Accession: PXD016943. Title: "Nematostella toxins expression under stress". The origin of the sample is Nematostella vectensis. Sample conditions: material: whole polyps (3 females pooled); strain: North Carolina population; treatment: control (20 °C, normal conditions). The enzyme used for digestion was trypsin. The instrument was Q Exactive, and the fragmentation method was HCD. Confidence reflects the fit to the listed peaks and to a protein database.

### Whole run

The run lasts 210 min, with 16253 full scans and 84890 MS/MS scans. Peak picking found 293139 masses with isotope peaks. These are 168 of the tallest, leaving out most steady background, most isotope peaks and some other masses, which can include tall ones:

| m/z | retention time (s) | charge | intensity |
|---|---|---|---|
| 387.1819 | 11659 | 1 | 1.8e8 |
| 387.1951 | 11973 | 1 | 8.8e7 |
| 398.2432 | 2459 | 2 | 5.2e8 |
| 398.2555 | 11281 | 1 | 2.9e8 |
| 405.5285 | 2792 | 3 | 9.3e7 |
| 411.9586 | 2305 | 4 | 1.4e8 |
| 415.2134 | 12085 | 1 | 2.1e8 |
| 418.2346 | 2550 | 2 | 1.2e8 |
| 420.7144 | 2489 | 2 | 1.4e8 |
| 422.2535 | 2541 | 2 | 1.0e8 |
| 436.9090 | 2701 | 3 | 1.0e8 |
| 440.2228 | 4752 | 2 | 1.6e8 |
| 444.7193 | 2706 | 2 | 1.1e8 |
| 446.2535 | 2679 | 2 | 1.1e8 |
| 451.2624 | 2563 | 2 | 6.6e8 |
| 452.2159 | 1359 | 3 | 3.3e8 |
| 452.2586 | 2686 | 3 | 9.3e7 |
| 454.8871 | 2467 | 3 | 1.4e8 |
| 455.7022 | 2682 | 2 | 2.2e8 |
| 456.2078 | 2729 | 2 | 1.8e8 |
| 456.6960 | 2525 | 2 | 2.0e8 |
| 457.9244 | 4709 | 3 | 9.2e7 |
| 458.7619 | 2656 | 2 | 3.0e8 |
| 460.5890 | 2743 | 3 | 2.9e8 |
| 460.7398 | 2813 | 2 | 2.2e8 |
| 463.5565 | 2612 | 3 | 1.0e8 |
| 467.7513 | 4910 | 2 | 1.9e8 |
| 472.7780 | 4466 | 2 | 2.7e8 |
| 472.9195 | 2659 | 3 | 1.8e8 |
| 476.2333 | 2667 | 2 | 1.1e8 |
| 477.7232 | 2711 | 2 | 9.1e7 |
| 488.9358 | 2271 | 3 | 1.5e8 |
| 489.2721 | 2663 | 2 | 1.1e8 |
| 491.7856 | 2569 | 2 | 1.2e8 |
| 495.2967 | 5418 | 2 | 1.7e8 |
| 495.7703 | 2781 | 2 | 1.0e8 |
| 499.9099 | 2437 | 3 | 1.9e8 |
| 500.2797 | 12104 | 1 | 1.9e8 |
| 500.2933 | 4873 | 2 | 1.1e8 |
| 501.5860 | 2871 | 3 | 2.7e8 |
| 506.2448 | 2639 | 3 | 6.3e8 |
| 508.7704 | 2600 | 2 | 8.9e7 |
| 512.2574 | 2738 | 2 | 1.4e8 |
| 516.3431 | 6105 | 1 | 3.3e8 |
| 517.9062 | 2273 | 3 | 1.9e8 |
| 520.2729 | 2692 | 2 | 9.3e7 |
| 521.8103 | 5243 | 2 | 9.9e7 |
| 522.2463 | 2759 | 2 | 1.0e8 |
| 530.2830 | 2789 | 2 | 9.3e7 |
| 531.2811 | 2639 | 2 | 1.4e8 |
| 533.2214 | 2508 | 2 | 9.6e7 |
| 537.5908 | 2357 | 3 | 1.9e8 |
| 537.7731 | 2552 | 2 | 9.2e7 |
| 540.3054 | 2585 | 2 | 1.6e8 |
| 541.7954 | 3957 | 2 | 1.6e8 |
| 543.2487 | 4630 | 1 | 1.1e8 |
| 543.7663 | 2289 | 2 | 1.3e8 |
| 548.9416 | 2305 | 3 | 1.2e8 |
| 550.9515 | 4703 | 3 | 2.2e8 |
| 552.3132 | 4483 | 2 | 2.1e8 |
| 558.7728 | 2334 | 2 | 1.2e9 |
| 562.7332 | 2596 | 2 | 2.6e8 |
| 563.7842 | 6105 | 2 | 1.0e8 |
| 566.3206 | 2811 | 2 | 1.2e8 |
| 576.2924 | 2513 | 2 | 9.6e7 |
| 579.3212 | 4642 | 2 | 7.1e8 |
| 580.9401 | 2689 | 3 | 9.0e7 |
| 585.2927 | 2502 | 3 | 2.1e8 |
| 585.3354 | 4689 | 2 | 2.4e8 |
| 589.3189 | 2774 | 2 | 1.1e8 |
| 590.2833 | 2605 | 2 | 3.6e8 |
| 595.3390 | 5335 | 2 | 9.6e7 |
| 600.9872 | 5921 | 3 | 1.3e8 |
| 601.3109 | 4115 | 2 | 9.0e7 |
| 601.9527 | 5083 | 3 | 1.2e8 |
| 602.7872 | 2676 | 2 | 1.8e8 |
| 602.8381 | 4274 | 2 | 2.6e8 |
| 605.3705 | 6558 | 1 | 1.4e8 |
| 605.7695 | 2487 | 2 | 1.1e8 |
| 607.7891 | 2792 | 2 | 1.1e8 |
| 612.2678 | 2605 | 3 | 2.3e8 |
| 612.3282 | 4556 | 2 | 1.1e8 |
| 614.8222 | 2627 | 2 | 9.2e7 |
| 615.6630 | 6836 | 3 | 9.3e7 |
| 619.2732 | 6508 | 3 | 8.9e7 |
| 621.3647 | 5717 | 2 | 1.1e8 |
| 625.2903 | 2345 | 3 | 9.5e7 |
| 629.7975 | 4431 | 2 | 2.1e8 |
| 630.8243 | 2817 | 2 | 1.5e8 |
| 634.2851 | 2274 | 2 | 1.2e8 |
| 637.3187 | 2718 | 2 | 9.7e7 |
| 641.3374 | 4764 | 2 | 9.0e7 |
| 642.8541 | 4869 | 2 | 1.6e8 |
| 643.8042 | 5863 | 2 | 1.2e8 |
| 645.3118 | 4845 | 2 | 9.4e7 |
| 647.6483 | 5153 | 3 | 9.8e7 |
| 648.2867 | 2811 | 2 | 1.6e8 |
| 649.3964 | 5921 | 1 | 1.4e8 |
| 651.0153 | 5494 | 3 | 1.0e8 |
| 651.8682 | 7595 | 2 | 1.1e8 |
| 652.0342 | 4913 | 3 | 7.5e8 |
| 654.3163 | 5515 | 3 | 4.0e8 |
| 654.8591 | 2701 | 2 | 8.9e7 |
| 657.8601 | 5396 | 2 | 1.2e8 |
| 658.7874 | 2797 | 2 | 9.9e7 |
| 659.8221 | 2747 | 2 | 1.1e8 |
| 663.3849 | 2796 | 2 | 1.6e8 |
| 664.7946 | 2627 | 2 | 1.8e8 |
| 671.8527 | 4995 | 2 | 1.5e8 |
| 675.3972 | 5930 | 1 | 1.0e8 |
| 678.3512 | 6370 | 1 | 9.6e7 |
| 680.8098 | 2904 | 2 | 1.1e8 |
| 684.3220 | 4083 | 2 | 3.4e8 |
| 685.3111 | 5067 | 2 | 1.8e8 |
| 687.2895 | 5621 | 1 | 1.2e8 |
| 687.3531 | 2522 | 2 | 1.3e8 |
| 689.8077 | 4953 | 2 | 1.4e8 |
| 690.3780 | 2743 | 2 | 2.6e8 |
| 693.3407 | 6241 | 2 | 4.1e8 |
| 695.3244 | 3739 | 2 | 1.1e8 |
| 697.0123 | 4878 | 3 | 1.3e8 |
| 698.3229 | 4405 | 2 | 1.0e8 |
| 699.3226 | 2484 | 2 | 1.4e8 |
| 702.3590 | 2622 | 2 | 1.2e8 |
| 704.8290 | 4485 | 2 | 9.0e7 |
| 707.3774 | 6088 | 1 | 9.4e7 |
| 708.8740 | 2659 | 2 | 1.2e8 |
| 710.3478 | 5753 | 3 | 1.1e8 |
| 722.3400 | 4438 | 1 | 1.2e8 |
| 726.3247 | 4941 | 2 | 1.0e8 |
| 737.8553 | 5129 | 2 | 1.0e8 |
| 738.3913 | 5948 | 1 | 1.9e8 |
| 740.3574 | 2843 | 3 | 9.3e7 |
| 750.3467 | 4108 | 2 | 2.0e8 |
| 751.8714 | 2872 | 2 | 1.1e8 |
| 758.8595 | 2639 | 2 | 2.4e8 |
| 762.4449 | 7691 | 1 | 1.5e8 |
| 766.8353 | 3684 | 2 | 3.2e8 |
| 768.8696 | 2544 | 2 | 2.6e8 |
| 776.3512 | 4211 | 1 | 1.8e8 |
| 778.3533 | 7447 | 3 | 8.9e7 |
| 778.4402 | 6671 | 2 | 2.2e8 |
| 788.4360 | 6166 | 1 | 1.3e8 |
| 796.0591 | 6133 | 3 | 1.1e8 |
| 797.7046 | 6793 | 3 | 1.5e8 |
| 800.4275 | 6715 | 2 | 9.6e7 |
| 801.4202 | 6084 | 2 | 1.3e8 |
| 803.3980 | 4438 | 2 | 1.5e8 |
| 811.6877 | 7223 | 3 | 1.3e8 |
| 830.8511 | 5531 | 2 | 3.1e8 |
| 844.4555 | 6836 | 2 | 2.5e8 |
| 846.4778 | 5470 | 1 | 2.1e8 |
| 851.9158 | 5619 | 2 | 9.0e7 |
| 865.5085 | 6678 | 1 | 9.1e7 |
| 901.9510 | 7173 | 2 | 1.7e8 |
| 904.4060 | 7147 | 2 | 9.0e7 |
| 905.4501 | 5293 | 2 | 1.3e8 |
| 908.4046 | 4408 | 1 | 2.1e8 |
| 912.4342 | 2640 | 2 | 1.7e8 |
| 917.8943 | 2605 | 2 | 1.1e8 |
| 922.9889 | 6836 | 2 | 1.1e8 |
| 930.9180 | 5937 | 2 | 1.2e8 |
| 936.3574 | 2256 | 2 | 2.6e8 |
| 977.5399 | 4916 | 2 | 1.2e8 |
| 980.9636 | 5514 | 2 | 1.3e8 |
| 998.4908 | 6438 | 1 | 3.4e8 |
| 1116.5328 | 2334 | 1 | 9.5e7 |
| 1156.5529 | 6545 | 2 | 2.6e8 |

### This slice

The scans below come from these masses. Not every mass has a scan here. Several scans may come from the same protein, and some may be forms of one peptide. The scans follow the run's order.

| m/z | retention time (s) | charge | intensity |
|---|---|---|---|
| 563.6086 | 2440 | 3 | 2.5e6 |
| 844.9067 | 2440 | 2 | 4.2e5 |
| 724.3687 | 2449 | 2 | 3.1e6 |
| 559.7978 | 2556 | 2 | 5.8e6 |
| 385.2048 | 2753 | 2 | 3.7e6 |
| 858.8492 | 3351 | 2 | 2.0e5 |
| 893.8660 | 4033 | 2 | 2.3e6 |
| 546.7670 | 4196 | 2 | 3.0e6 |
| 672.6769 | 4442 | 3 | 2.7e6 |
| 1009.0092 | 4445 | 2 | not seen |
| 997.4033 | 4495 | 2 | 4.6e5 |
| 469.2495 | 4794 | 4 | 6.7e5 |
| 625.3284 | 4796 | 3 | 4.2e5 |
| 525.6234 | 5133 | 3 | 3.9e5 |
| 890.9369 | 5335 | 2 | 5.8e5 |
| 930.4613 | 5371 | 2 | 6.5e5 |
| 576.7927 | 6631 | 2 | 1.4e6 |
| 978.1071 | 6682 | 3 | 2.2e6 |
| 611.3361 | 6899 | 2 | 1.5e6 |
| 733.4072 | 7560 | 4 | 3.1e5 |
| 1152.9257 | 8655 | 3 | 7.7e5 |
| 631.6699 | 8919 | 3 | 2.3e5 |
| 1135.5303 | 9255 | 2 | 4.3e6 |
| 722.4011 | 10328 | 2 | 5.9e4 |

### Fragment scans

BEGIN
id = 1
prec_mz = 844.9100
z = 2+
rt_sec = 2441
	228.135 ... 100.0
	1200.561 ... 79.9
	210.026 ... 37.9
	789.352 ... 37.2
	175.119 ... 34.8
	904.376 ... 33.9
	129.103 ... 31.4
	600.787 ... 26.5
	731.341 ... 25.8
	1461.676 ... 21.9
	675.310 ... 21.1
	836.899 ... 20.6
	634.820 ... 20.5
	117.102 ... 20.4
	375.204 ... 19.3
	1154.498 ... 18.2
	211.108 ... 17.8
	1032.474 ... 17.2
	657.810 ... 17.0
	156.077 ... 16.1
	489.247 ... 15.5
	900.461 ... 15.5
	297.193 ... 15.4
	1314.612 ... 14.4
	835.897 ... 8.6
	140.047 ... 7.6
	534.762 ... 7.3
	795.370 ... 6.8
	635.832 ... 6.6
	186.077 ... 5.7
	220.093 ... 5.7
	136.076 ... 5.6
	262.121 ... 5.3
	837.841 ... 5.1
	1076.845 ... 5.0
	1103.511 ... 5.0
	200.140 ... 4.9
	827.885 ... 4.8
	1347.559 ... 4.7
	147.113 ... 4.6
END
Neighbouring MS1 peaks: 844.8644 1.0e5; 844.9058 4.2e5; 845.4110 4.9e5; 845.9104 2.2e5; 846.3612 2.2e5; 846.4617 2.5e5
Assignments: 175.119 [y1 +R] | 675.310 [y6] | 789.352 [y7 +N] | 904.376 [y8 +D] | 1032.474 [y9 +K] | 1103.511 [y10 +A] | 1200.561 [y11 +P] | 600.787 [y11²⁺] | 1314.612 [y12 +N] | 657.810 [y12²⁺] | 1461.676 [y13 +F] | 731.341 [y13²⁺] | 795.370 [y14²⁺ +Q] | 228.135 [b2 +VQ] | 375.204 [b3 +F] | 489.247 [b4 +N] | 900.461 [b8] | 211.108 [b2-NH3] | 200.140 [a2] | 835.897 [parent-H2O²⁺] | 262.121 [internal FN] | 297.193 [internal PAK]
Proposed sequence: VQFNPAKDNPNSSDR (firm)

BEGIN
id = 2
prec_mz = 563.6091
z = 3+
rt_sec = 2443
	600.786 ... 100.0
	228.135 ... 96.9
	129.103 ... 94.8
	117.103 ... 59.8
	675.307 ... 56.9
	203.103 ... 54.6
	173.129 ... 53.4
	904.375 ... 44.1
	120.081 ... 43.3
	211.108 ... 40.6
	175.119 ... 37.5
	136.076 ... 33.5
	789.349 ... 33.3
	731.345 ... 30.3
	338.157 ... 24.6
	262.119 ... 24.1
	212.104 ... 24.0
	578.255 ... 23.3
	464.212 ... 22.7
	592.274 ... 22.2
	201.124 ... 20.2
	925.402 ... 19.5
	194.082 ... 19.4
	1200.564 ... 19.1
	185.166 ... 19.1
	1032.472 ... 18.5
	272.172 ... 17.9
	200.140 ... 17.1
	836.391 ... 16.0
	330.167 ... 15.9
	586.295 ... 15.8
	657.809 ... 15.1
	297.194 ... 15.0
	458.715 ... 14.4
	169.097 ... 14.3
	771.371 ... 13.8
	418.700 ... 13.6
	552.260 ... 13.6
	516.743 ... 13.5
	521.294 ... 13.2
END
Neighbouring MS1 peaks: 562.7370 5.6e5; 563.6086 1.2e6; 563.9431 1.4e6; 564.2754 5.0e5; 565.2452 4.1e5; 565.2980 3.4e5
Same neutral mass as scan 1, at another charge and at about the same time. Shared peaks include that scan's y6, y7, y8, y9, y11, y11²⁺, y12²⁺ and y13²⁺.
Assignments: 175.119 [y1 +R] | 464.212 [y4 +SSD] | 578.255 [y5 +N] | 675.307 [y6 +P] | 338.157 [y6²⁺] | 789.349 [y7 +N] | 904.375 [y8 +D] | 1032.472 [y9 +K] | 516.743 [y9²⁺] | 552.260 [y10²⁺ +A] | 1200.564 [y11 +P] | 600.786 [y11²⁺] | 657.809 [y12²⁺ +N] | 731.345 [y13²⁺ +F] | 228.135 [b2 +VQ] | 586.295 [b5 +FNP] | 592.274 [y11-NH3²⁺] | 211.108 [b2-NH3] | 200.140 [a2] | 169.097 [internal PA] | 212.104 [internal NP] | 262.119 [internal FN] | 297.194 [internal PAK] | 120.081 [immonium F]
Proposed sequence: VQFNPAKDNPNSSDR (firm)

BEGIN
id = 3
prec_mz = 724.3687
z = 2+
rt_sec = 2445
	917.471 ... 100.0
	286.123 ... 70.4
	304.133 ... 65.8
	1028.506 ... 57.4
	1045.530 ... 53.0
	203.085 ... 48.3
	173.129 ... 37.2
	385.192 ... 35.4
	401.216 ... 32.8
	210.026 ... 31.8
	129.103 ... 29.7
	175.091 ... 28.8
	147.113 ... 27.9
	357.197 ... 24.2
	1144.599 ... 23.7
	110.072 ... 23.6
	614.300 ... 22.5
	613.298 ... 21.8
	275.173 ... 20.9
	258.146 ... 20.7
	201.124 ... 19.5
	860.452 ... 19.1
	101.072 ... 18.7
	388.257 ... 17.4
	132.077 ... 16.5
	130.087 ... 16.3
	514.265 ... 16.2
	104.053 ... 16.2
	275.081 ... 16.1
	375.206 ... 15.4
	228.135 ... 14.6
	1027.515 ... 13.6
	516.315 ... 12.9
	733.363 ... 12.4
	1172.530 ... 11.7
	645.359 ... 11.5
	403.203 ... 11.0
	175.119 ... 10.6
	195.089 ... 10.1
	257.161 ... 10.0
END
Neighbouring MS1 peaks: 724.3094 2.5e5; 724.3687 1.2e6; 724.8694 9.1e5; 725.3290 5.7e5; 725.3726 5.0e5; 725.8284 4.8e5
Assignments: 147.113 [y1 +K] | 275.173 [y2 +Q] | 388.257 [y3 +I] | 516.315 [y4 +Q] | 645.359 [y5 +E] | 860.452 [y7 +SQ] | 917.471 [y8 +G] | 1045.530 [y9 +Q] | 1144.599 [y10 +V] | 203.085 [b2 +MA] | 304.133 [b3 +T] | 403.203 [b4 +V] | 129.103 [y1-H2O] | 130.087 [y1-NH3] | 257.161 [y2-H2O] | 258.146 [y2-NH3] | 1027.515 [y9-H2O] | 1028.506 [y9-NH3] | 514.265 [y9-H2O²⁺] | 286.123 [b3-H2O] | 385.192 [b4-H2O] | 175.091 [a2] | 375.206 [a4] | 173.129 [internal TV-CO] | 201.124 [internal TV] | 228.135 [internal VQ] | 101.072 [immonium Q] | 104.053 [immonium M]
Proposed sequence: MATVQGSQEQIQK (firm)

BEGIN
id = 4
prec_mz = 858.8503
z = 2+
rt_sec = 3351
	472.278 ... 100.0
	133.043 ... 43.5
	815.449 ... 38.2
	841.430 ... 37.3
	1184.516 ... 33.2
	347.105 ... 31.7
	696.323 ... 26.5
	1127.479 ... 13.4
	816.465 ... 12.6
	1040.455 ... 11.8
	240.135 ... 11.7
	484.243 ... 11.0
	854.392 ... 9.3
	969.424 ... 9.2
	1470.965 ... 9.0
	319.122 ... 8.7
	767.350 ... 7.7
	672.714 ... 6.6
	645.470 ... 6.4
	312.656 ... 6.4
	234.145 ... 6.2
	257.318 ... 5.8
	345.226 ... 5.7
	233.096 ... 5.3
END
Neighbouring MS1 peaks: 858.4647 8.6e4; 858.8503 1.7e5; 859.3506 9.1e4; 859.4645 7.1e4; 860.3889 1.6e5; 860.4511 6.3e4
Assignments: 234.145 [y2 +SK] | 484.243 [y4 +SY] | 696.323 [y6 +PD] | 767.350 [y7 +A] | 854.392 [y8 +S] | 969.424 [y9 +D] | 1040.455 [y10 +A] | 1127.479 [y11 +S] | 1184.516 [y12 +G] | 347.105 [b3 +GEC[+57.0215]] | 133.043 [immonium C(cam)]
Proposed sequence: GEC[+57.0215]WGSADSAPDSYSK (firm)

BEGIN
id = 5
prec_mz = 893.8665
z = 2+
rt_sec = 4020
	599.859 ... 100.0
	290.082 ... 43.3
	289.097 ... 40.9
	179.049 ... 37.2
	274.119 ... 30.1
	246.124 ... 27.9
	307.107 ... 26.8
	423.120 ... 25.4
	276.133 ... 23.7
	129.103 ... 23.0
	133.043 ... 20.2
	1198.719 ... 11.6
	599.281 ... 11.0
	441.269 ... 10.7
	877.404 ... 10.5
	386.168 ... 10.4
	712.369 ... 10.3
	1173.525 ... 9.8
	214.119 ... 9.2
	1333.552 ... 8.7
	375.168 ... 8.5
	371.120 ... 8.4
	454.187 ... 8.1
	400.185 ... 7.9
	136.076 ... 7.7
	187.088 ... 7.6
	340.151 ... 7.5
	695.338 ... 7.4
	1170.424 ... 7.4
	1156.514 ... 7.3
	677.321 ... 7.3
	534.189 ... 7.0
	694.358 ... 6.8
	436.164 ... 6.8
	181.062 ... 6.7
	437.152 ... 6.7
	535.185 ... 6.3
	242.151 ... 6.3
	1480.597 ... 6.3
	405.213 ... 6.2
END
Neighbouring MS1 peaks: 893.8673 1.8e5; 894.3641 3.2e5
Assignments: 179.049 [y1 +C[+57.0215]] | 307.107 [y2 +Q] | 1170.424 [y9] | 274.119 [b2 +SW] | 375.168 [b3 +T] | 1173.525 [b10] | 1333.552 [b11 +C[+57.0215]] | 289.097 [y2-H2O] | 290.082 [y2-NH3] | 436.164 [y3-H2O] | 437.152 [y3-NH3] | 246.124 [a2] | 133.043 [immonium C(cam)]
Proposed sequence: SWTNKPNEDTC[+57.0215]FQC[+57.0215] (firm)

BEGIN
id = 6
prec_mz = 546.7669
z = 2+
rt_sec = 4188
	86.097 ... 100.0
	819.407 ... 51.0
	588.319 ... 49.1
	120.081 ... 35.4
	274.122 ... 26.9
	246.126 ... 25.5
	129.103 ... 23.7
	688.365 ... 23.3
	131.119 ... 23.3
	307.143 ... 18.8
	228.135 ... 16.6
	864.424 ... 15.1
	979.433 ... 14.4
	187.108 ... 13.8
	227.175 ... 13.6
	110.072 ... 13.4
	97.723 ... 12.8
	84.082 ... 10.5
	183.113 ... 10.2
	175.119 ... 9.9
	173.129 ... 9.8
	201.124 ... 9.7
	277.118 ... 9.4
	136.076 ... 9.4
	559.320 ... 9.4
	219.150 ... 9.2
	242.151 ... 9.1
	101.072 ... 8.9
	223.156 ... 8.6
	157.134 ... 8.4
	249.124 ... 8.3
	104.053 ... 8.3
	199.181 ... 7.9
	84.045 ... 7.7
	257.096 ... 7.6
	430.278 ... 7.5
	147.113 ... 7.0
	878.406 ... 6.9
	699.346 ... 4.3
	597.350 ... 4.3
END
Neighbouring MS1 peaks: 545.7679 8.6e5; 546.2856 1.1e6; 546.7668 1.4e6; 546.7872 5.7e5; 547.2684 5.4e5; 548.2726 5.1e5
Assignments: 175.119 [y1 +R] | 430.278 [y4 +ALA] | 559.320 [y5 +E] | 688.365 [y6 +E] | 819.407 [y7 +M] | 979.433 [y8 +C[+57.0215]] | 274.122 [b2 +IC[+57.0215]] | 246.126 [a2] | 84.045 [immonium E-H2O] | 86.097 [immonium L/I] | 104.053 [immonium M]
Proposed sequence: IC[+57.0215]MEEALAR (firm)

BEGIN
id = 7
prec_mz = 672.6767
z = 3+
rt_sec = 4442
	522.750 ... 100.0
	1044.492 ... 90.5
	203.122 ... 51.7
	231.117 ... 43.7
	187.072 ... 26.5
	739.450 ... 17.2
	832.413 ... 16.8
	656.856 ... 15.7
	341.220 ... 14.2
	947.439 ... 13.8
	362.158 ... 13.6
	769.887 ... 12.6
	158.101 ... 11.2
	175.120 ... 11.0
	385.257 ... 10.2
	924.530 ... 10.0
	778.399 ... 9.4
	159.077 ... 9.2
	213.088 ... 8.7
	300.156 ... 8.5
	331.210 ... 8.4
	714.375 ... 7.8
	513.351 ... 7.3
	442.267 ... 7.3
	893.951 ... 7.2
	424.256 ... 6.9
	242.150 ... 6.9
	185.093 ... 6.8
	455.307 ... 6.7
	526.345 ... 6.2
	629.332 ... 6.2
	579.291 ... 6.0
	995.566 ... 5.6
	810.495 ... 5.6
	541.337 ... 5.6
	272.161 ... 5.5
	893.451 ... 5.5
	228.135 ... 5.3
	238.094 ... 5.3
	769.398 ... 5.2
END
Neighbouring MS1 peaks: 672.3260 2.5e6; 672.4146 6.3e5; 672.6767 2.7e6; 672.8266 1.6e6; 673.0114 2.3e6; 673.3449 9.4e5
Assignments: 175.120 [y1 +R] | 385.257 [y3 +PL] | 513.351 [y4 +K] | 739.450 [y6 +PE] | 924.530 [y8 +NA] | 995.566 [y9 +A] | 656.856 [y12²⁺ +GPY] | 714.375 [y13²⁺ +D] | 778.399 [y14²⁺ +Q] | 893.451 [y16²⁺ +MV] | 231.117 [b2 +MV] | 362.158 [b3 +M] | 769.398 [y14-H2O²⁺] | 769.887 [y14-NH3²⁺] | 203.122 [a2] | 893.951 [y16²⁺+i]
Proposed sequence: MVMVQDGPYANAPEKPLR (firm)

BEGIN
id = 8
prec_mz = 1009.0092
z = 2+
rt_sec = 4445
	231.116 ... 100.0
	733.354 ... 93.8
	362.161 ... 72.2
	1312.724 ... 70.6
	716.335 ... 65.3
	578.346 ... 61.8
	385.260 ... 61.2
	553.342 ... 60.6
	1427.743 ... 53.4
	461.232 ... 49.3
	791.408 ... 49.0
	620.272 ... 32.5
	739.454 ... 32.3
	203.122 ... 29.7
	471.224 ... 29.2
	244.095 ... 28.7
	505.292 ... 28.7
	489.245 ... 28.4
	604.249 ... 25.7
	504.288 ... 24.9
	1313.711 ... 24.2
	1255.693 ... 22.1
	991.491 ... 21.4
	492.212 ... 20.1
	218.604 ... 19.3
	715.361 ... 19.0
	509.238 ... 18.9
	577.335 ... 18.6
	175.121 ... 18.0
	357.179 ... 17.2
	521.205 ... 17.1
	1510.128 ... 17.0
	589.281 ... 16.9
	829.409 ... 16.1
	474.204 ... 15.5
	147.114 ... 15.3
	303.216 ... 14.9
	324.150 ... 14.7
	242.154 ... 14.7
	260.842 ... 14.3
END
Assignments: 175.121 [y1 +R] | 385.260 [y3 +PL] | 739.454 [y6 +PEK] | 1255.693 [y11] | 1312.724 [y12 +G] | 1427.743 [y13 +D] | 231.116 [b2 +MV] | 362.161 [b3 +M] | 461.232 [b4 +V] | 203.122 [a2] | 474.204 [internal MVQD]
Proposed sequence: MVMVQDGPYANAPEKPLR via the M+1 peak (good); or MVMVQ[+0.9840]DGPYANAPEKPLR (speculative)
Deamidation and a 13C precursor both add about 1 Da.

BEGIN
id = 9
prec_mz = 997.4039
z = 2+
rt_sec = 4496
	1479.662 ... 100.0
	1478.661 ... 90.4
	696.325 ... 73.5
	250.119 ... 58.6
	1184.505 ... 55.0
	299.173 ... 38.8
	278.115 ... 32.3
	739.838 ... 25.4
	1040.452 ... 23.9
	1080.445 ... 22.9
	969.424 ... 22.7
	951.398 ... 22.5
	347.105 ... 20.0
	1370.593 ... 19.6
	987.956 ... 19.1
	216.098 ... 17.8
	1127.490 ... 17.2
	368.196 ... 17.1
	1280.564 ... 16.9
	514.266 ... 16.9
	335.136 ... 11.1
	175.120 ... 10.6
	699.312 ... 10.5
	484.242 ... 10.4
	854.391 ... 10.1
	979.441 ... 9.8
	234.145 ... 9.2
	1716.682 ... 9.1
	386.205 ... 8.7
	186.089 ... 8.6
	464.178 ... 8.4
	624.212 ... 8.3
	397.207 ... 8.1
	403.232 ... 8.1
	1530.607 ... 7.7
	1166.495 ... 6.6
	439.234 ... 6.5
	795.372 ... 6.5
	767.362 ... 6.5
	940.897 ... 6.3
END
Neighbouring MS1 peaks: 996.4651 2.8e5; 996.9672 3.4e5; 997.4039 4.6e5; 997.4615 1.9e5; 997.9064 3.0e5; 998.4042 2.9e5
Compared with scan 4, the neutral mass is about 277.11 Da heavier. The peaks in common include that scan's y4, y6, y7, y8, y9, y10, y11 and y12. Moved by the same mass: scan 4's b3 to 624.212 (b5 here).
Assignments: 234.145 [y2 +SK] | 397.207 [y3 +Y] | 484.242 [y4 +S] | 696.325 [y6 +PD] | 767.362 [y7 +A] | 854.391 [y8 +S] | 969.424 [y9 +D] | 1040.452 [y10 +A] | 1127.490 [y11 +S] | 1184.505 [y12 +G] | 1370.593 [y13 +W] | 1530.607 [y14 +C[+57.0215]] | 1716.682 [y16 +GE] | 278.115 [b2 +NY] | 335.136 [b3 +G] | 464.178 [b4 +E] | 624.212 [b5 +C[+57.0215]] | 951.398 [y9-H2O] | 1166.495 [y12-H2O] | 250.119 [a2] | 216.098 [internal GSA] | 347.105 [internal GEC[+57.0215]]
Proposed sequence: NYGEC[+57.0215]WGSADSAPDSYSK (firm)

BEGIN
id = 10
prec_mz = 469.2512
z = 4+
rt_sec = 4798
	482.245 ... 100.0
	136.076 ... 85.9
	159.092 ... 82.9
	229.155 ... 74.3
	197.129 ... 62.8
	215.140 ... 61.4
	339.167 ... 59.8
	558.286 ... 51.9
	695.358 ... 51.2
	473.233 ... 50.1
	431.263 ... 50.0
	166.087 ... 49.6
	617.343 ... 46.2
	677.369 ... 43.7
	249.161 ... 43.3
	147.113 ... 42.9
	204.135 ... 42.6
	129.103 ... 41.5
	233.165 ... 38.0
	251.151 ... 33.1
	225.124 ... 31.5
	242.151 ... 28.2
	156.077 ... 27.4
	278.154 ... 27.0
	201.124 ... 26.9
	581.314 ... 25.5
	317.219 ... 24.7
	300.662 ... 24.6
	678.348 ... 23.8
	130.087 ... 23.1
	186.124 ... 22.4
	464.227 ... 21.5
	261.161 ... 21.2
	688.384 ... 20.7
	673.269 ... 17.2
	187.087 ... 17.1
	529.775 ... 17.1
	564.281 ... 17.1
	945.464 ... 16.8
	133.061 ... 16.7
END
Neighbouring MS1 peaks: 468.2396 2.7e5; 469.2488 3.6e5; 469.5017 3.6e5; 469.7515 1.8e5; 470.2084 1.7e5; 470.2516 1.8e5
Assignments: 147.113 [y1 +K] | 204.135 [y2 +G] | 317.219 [y3 +L] | 431.263 [y4 +N] | 617.343 [y5 +W] | 688.384 [y6 +A] | 251.151 [b2 +IH] | 945.464 [b9] | 473.233 [b9²⁺] | 529.775 [b10²⁺ +L] | 558.286 [b11²⁺ +G] | 129.103 [y1-H2O] | 130.087 [y1-NH3] | 186.124 [y2-H2O] | 300.662 [y5-NH3²⁺] | 464.227 [b9-H2O²⁺] | 242.151 [internal LGA] | 159.092 [immonium W]
Proposed sequence: IHIGHDNTGLGAAWNLGK (firm)

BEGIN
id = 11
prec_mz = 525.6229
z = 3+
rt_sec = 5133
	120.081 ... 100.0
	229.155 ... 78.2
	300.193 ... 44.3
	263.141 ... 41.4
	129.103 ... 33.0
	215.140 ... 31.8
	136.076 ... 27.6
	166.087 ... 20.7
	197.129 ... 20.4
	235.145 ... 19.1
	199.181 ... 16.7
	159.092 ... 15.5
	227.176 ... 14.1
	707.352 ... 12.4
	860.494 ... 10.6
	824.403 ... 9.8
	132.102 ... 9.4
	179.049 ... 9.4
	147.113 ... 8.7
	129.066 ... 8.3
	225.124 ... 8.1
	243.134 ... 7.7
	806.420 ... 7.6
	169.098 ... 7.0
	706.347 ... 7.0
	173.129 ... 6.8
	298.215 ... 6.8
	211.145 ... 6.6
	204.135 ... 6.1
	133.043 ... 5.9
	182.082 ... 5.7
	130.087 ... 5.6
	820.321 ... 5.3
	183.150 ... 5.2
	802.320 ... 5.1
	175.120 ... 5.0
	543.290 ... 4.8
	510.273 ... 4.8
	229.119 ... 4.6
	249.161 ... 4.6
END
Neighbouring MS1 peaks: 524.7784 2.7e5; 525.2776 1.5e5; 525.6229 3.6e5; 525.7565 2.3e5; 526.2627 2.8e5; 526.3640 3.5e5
Assignments: 147.113 [y1 +K] | 204.135 [y2 +G] | 860.494 [y8] | 243.134 [b2 +EL] | 129.103 [y1-H2O] | 130.087 [y1-NH3] | 300.193 [y3-NH3] | 225.124 [b2-H2O] | 706.347 [b13-NH3²⁺] | 215.140 [a2] | 120.081 [immonium F]
Proposed sequence: ELEQSKPALDFLGK (fair)

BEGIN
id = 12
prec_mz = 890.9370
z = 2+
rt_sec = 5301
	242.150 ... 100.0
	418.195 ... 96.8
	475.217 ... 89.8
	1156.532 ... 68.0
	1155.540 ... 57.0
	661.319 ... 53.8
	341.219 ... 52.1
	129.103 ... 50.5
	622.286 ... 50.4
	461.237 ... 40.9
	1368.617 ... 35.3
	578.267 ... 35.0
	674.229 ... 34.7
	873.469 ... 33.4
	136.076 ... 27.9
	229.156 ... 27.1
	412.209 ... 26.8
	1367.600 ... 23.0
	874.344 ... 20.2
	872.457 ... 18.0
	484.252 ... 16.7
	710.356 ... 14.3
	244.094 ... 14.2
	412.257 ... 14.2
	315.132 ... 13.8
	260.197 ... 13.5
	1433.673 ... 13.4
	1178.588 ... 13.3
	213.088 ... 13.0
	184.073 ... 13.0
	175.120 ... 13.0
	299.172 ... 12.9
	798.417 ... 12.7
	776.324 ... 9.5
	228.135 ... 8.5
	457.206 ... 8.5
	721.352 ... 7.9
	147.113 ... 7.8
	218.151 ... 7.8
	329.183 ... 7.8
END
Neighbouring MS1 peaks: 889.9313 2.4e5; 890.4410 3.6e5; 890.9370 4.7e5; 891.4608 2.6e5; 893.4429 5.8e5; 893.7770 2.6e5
Assignments: 175.120 [y1 +R] | 484.252 [y4 +PPD] | 1155.540 [y11] | 578.267 [y11²⁺] | 1367.600 [y13 +PD] | 242.150 [b2 +IQ] | 341.219 [b3 +V] | 412.257 [b4 +A] | 872.457 [b9-NH3] | 299.172 [internal QVA]
Proposed sequence: IQVAPDPPAGMMSPPDR via the M+2 peak (fair)

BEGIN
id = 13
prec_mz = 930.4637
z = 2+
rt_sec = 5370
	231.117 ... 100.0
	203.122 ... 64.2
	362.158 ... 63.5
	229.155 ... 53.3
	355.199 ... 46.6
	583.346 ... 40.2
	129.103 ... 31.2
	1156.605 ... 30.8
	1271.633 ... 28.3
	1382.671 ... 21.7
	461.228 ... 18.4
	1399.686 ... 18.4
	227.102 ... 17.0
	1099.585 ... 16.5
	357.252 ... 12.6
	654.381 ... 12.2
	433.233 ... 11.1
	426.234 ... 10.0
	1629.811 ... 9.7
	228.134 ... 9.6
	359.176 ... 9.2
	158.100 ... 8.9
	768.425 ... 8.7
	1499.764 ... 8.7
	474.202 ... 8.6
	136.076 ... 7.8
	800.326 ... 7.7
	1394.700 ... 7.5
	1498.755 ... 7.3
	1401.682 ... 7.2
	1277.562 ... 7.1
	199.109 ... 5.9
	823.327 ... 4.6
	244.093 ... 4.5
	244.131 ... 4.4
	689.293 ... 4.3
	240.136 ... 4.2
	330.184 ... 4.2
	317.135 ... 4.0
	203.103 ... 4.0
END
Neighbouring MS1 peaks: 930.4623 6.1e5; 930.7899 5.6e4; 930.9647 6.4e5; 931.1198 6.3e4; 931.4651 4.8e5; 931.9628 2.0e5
Relative to scan 7, this peptide measures about 156.10 Da lighter. Shared peaks include scan 7's b2 and b3. Moved by the same mass: scan 7's y3 to 229.155 (y2 here), y4 to 357.252 (y3 here), y6 to 583.346 (y5 here), y8 to 768.425 (y7 here).
Assignments: 229.155 [y2 +PL] | 357.252 [y3 +K] | 583.346 [y5 +PE] | 654.381 [y6 +A] | 768.425 [y7 +N] | 1099.585 [y10 +PYA] | 1156.605 [y11 +G] | 1271.633 [y12 +D] | 1399.686 [y13 +Q] | 1498.755 [y14 +V] | 1629.811 [y15 +M] | 231.117 [b2 +MV] | 362.158 [b3 +M] | 461.228 [b4 +V] | 1277.562 [b12] | 1382.671 [y13-NH3] | 203.122 [a2] | 433.233 [a4] | 199.109 [internal PE-CO] | 227.102 [internal PE] | 228.134 [internal VQ] | 244.093 [internal QD] | 330.184 [internal VMV] | 355.199 [internal PEK] | 359.176 [internal MVQ] | 426.234 [internal APEK] | 474.202 [internal MVQD] | 136.076 [immonium Y] | 1499.764 [y14+i]
Proposed sequence: MVMVQDGPYANAPEKPL (firm)

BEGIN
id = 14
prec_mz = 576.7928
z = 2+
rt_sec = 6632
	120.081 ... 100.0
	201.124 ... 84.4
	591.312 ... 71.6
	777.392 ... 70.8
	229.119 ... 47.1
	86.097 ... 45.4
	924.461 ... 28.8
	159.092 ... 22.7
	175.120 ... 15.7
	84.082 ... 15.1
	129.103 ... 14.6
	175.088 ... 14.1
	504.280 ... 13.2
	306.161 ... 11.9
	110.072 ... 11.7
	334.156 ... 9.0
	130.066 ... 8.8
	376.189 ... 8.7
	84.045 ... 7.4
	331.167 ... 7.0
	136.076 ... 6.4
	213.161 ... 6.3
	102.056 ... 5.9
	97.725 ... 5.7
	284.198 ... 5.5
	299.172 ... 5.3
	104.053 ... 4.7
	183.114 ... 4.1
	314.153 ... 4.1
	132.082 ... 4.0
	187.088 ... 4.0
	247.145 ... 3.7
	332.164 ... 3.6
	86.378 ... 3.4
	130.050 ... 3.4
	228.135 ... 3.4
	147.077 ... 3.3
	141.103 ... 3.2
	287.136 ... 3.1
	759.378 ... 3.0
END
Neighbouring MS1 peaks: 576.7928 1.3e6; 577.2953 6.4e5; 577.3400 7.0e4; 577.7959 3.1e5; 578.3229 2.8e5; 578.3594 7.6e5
Assignments: 175.120 [y1 +R] | 504.280 [y4 +TVE] | 591.312 [y5 +S] | 777.392 [y6 +W] | 924.461 [y7 +F] | 229.119 [b2 +DL] | 376.189 [b3 +F] | 287.136 [y2-NH3] | 759.378 [y6-H2O] | 201.124 [a2] | 306.161 [internal FW-CO] | 334.156 [internal FW] | 84.045 [immonium E-H2O] | 86.097 [immonium L/I] | 102.056 [immonium E] | 120.081 [immonium F] | 159.092 [immonium W]
Proposed sequence: DLFWSTVER (firm)

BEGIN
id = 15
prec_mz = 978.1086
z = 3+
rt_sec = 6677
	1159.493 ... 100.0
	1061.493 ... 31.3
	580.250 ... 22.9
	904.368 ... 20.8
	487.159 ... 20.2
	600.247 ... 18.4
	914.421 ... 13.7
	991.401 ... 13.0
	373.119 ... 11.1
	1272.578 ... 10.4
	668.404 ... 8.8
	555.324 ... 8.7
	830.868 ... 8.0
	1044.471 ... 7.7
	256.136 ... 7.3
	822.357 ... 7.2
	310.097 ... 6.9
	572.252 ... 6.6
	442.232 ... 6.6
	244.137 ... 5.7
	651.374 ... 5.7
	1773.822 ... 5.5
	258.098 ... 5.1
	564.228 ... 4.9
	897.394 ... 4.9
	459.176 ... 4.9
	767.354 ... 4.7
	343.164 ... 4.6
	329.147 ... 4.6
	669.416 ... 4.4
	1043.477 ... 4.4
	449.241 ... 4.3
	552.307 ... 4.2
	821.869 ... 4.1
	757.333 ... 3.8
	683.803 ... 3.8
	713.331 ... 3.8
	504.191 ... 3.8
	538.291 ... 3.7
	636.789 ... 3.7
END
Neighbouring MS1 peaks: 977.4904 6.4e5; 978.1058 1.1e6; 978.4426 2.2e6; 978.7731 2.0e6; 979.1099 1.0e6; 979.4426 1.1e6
Assignments: 564.228 [y4] | 904.368 [y7 +PNE] | 991.401 [y8 +S] | 1159.493 [y10 +PA] | 580.250 [y10²⁺] | 1272.578 [y11 +L] | 636.789 [y11²⁺] | 767.354 [b6] | 914.421 [b7 +F] | 1061.493 [b8 +F] | 830.868 [b13²⁺] | 1773.822 [b14 +L] | 897.394 [b7-NH3] | 1043.477 [b8-H2O] | 1044.471 [b8-NH3] | 821.869 [b13-H2O²⁺] | 822.357 [b13-NH3²⁺] | 343.164 [internal DNL] | 373.119 [internal PC[+57.0215]D] | 487.159 [internal PC[+57.0215]DN] | 600.247 [internal PC[+57.0215]DNL] | 713.331 [internal PC[+57.0215]DNLL]
Proposed sequence: QIHC[+57.0215]DLFFPC[+57.0215]DNLLPASPNEC[+57.0215]C[+57.0215]PK (good)

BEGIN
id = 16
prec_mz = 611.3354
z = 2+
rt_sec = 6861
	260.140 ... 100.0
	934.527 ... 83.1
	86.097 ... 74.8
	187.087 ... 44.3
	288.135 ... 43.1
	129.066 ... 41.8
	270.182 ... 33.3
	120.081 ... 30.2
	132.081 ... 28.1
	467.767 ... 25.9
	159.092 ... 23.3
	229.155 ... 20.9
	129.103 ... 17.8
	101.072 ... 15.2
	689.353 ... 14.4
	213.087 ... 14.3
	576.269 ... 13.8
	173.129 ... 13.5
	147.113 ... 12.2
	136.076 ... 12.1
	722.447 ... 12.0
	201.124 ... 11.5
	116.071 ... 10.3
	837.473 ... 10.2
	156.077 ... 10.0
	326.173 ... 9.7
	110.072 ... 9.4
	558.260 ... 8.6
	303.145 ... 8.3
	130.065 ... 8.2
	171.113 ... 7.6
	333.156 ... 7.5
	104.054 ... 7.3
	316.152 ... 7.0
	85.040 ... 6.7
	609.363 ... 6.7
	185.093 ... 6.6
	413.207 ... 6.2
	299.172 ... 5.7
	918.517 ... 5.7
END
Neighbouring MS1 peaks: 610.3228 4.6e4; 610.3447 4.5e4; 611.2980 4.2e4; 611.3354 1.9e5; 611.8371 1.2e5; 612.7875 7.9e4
Assignments: 147.113 [y1 +K] | 609.363 [y5] | 722.447 [y6 +L] | 837.473 [y7 +D] | 934.527 [y8 +P] | 467.767 [y8²⁺] | 288.135 [b2 +TW] | 129.103 [y1-H2O] | 229.155 [y2-NH3] | 260.140 [a2] | 173.129 [internal LS-CO] | 185.093 [internal PD-CO] | 201.124 [internal LS] | 213.087 [internal PD] | 316.152 [internal DLS] | 326.173 [internal PDL] | 413.207 [internal PDLS] | 576.269 [internal PDLSY] | 689.353 [internal PDLSYI] | 86.097 [immonium L/I] | 136.076 [immonium Y] | 159.092 [immonium W]
Proposed sequence: TWPDLSYIVK (firm)

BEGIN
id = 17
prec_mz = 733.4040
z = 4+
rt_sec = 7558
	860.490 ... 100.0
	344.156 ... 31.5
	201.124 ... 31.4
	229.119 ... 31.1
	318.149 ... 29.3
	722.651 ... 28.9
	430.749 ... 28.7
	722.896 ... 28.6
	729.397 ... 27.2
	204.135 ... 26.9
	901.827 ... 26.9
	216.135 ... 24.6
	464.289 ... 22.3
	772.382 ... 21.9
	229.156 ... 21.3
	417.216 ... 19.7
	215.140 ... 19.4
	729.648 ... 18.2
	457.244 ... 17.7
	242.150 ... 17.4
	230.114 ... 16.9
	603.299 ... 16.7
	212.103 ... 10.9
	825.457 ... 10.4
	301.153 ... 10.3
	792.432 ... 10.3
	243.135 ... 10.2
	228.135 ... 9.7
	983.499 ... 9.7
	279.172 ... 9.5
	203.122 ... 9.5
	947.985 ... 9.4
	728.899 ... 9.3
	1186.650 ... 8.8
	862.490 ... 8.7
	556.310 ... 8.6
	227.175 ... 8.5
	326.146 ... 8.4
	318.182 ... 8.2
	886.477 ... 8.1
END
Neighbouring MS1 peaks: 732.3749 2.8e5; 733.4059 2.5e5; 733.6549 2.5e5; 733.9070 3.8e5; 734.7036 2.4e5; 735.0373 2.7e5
Assignments: 204.135 [y2 +GK] | 464.289 [y4 +FL] | 860.490 [y8] | 430.749 [y8²⁺] | 792.432 [y21³⁺] | 825.457 [y22³⁺ +V] | 344.156 [b3 +[+43.0058]-GKD] | 457.244 [b4 +L] | 556.310 [b5 +V] | 772.382 [b7 +TD] | 1186.650 [y11-NH3] | 212.103 [b2-NH3] | 326.146 [b3-H2O] | 728.899 [parent-H2O⁴⁺] | 201.124 [internal VT] | 215.140 [internal LT] | 216.135 [internal SK] | 227.175 [internal LL] | 229.119 [internal DL] | 243.135 [internal EL] | 318.182 [internal FLG]
Proposed sequence: [+43.0058]-GKDLVTDLLTEKELEQSKPALDFLGK (tentative)

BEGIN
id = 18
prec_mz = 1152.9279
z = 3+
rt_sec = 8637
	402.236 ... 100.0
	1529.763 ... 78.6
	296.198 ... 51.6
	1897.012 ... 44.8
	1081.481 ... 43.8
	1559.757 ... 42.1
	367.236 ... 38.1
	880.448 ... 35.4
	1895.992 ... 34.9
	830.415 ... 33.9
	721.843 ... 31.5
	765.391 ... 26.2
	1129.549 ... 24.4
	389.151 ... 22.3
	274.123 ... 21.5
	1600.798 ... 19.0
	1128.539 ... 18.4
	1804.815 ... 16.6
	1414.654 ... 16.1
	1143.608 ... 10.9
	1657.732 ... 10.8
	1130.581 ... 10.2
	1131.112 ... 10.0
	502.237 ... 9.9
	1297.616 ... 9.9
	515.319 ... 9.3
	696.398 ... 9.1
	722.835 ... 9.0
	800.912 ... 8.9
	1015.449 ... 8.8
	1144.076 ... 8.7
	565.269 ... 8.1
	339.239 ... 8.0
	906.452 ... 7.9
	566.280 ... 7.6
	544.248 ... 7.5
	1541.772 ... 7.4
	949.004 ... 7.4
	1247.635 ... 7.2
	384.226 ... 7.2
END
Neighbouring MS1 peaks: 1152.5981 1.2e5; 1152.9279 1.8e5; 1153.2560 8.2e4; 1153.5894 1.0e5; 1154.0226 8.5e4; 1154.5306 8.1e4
Assignments: 402.236 [y4] | 515.319 [y5 +I] | 906.452 [y8 +EMM] | 1529.763 [y14] | 765.391 [y14²⁺] | 1600.798 [y15 +A] | 800.912 [y15²⁺] | 1895.992 [y18 +PVV] | 274.123 [b2 +IC[+57.0215]] | 830.415 [b7] | 565.269 [b10²⁺ +PDS] | 1559.757 [b14] | 384.226 [y4-H2O] | 721.843 [b13-H2O²⁺] | 296.198 [internal VPV] | 339.239 [internal KIP] | 367.236 [internal PVVA] | 544.248 [internal PDSLM] | 1897.012 [y18+i]
Proposed sequence: IC[+57.0215]EEGKIPDSLMSVPVVAPGEQVIEMMIPASK via the M+2 peak (good)

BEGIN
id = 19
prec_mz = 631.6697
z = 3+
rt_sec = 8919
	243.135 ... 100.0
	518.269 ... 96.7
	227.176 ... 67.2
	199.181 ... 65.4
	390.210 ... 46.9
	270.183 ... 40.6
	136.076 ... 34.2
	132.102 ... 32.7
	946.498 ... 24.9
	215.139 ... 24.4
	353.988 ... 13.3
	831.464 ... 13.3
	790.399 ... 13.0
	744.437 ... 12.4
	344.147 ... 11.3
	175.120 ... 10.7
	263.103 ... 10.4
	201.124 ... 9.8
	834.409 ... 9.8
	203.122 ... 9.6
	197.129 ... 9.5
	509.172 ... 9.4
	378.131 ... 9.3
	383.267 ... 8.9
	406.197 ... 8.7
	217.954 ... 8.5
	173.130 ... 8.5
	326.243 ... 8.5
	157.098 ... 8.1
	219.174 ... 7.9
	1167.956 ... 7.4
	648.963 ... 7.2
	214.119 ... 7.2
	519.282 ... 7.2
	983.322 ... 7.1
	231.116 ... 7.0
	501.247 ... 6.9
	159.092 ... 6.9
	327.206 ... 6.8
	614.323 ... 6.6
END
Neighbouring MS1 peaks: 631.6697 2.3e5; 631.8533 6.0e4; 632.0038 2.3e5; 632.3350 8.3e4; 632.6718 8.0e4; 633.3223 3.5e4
Assignments: 175.120 [y1 +R] | 390.210 [y3 +TN] | 518.269 [y4 +Q] | 744.437 [y6 +LL] | 831.464 [y7 +S] | 946.498 [y8 +D] | 227.176 [b2 +LL] | 326.243 [b3 +V] | 834.409 [b7] | 501.247 [y4-NH3] | 614.323 [y5-NH3] | 199.181 [a2] | 173.130 [internal SL-CO] | 201.124 [internal SL] | 203.122 [internal VM-CO] | 231.116 [internal VM] | 263.103 [internal FD] | 344.147 [internal DDL] | 378.131 [internal FDD] | 509.172 [internal MFDD]
Proposed sequence: LLVMFDDLDSLLQTNR (fair)

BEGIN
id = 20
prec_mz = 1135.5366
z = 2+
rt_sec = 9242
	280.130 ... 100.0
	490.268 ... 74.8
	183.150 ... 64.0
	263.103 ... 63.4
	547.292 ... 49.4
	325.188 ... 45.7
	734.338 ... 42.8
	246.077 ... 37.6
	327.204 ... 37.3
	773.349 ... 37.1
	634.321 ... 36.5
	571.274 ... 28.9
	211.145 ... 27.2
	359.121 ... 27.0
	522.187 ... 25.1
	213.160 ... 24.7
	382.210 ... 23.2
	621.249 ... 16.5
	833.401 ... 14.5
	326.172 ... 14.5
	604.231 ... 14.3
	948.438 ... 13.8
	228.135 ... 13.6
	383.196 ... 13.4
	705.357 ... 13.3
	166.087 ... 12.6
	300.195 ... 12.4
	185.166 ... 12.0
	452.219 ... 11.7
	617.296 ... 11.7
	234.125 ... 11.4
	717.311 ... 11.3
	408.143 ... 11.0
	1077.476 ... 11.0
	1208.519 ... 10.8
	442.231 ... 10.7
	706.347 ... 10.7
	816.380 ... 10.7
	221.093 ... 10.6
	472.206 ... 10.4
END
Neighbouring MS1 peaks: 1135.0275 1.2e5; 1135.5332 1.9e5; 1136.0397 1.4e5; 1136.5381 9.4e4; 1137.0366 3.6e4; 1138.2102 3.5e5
Assignments: no ion series assigned
Proposed sequence: none found

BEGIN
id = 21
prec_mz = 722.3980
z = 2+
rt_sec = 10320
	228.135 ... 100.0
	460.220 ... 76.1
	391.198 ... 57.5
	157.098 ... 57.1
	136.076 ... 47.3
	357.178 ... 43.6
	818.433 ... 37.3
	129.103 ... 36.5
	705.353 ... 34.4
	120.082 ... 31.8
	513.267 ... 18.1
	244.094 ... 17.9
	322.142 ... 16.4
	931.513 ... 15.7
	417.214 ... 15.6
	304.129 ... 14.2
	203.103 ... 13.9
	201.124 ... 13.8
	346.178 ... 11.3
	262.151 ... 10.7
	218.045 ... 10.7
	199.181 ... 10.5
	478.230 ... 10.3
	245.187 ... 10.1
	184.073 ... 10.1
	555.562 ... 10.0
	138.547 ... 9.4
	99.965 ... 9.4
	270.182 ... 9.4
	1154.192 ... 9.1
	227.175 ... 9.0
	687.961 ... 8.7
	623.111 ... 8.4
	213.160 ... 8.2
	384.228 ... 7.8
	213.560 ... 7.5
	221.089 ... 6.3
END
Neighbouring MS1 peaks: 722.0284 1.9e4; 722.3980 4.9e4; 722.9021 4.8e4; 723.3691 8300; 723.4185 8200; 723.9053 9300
Assignments: 262.151 [y2 +SR] | 391.198 [y3 +E] | 705.353 [y6 +SQV] | 818.433 [y7 +I] | 931.513 [y8 +I] | 157.098 [b1 +[+43.0058]-I] | 270.182 [b2 +I] | 384.228 [b3 +N] | 513.267 [b4 +E] | 129.103 [a1] | 357.178 [internal INE]
Proposed sequence: [+43.0058]-IINEIISQVESR (good)

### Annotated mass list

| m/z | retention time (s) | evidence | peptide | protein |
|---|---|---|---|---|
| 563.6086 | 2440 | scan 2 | VQFNPAKDNPNSSDR | K Homology domain-containing protein (A7SDL7) |
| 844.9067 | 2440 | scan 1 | VQFNPAKDNPNSSDR | K Homology domain-containing protein (A7SDL7) |
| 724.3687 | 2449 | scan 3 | MATVQGSQEQIQK | K Homology domain-containing protein (A7SDL7) |
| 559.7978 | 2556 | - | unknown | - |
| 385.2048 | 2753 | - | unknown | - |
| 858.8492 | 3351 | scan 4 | GEC[+57.0215]WGSADSAPDSYSK | VWFC domain-containing protein (A7RXH8) |
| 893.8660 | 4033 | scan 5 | SWTNKPNEDTC[+57.0215]FQC[+57.0215] | VWFC domain-containing protein (A7RXH8) |
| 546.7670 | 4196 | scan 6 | IC[+57.0215]MEEALAR | VWFC domain-containing protein (A7RXH8) |
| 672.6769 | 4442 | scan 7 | MVMVQDGPYANAPEKPLR | K Homology domain-containing protein (A7SDL7) |
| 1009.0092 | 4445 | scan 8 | MVMVQDGPYANAPEKPLR via the M+1 peak | K Homology domain-containing protein (A7SDL7) |
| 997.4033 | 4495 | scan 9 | NYGEC[+57.0215]WGSADSAPDSYSK | VWFC domain-containing protein (A7RXH8) |
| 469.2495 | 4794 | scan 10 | IHIGHDNTGLGAAWNLGK | PLAT domain-containing protein (A7RUB4) |
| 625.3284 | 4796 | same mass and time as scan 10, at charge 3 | IHIGHDNTGLGAAWNLGK | PLAT domain-containing protein (A7RUB4) |
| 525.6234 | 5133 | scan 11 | ELEQSKPALDFLGK (uncertain) | K Homology domain-containing protein (A7SDL7), if the peptide is right |
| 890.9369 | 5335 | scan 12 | IQVAPDPPAGMMSPPDR via the M+2 peak (uncertain) | K Homology domain-containing protein (A7SDL7), if the peptide is right |
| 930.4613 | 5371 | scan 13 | MVMVQDGPYANAPEKPL | K Homology domain-containing protein (A7SDL7) |
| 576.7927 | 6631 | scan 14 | DLFWSTVER | PLAT domain-containing protein (A7RUB4) |
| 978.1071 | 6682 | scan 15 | QIHC[+57.0215]DLFFPC[+57.0215]DNLLPASPNEC[+57.0215]C[+57.0215]PK | VWFC domain-containing protein (A7RXH8) |
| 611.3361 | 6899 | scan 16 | TWPDLSYIVK | VWFC domain-containing protein (A7RXH8) |
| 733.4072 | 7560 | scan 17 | [+43.0058]-GKDLVTDLLTEKELEQSKPALDFLGK (only a guess) | K Homology domain-containing protein (A7SDL7), if the peptide is right |
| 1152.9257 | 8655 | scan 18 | IC[+57.0215]EEGKIPDSLMSVPVVAPGEQVIEMMIPASK via the M+2 peak | K Homology domain-containing protein (A7SDL7) |
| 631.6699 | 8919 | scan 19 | LLVMFDDLDSLLQTNR (uncertain) | - |
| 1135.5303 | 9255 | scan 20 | unknown | - |
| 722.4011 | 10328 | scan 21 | [+43.0058]-IINEIISQVESR | K Homology domain-containing protein (A7SDL7) |

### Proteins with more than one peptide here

- Scans 1, 2, 3, 7, 8, 13, 18 and 21: 6 peptides of K Homology domain-containing protein (NEMVEDRAFT_v1g244532, A7SDL7). These scans cover residues 227-258, 281-298, 377-404 and 408-419 of its 688 residues. Scans 11, 12 and 17 may belong here too.
- Scans 4, 5, 6, 9, 15 and 16: 6 peptides of VWFC domain-containing protein (NEMVEDRAFT_v1g203613, A7RXH8). These scans cover residues 78-96, 105-122, 190-213 and 228-241 of its 393 residues.
- Scans 10 and 14: 2 peptides of PLAT domain-containing protein (NEMVEDRAFT_v1g93443, A7RUB4). These scans cover residues 64-81 and 113-121 of its 129 residues.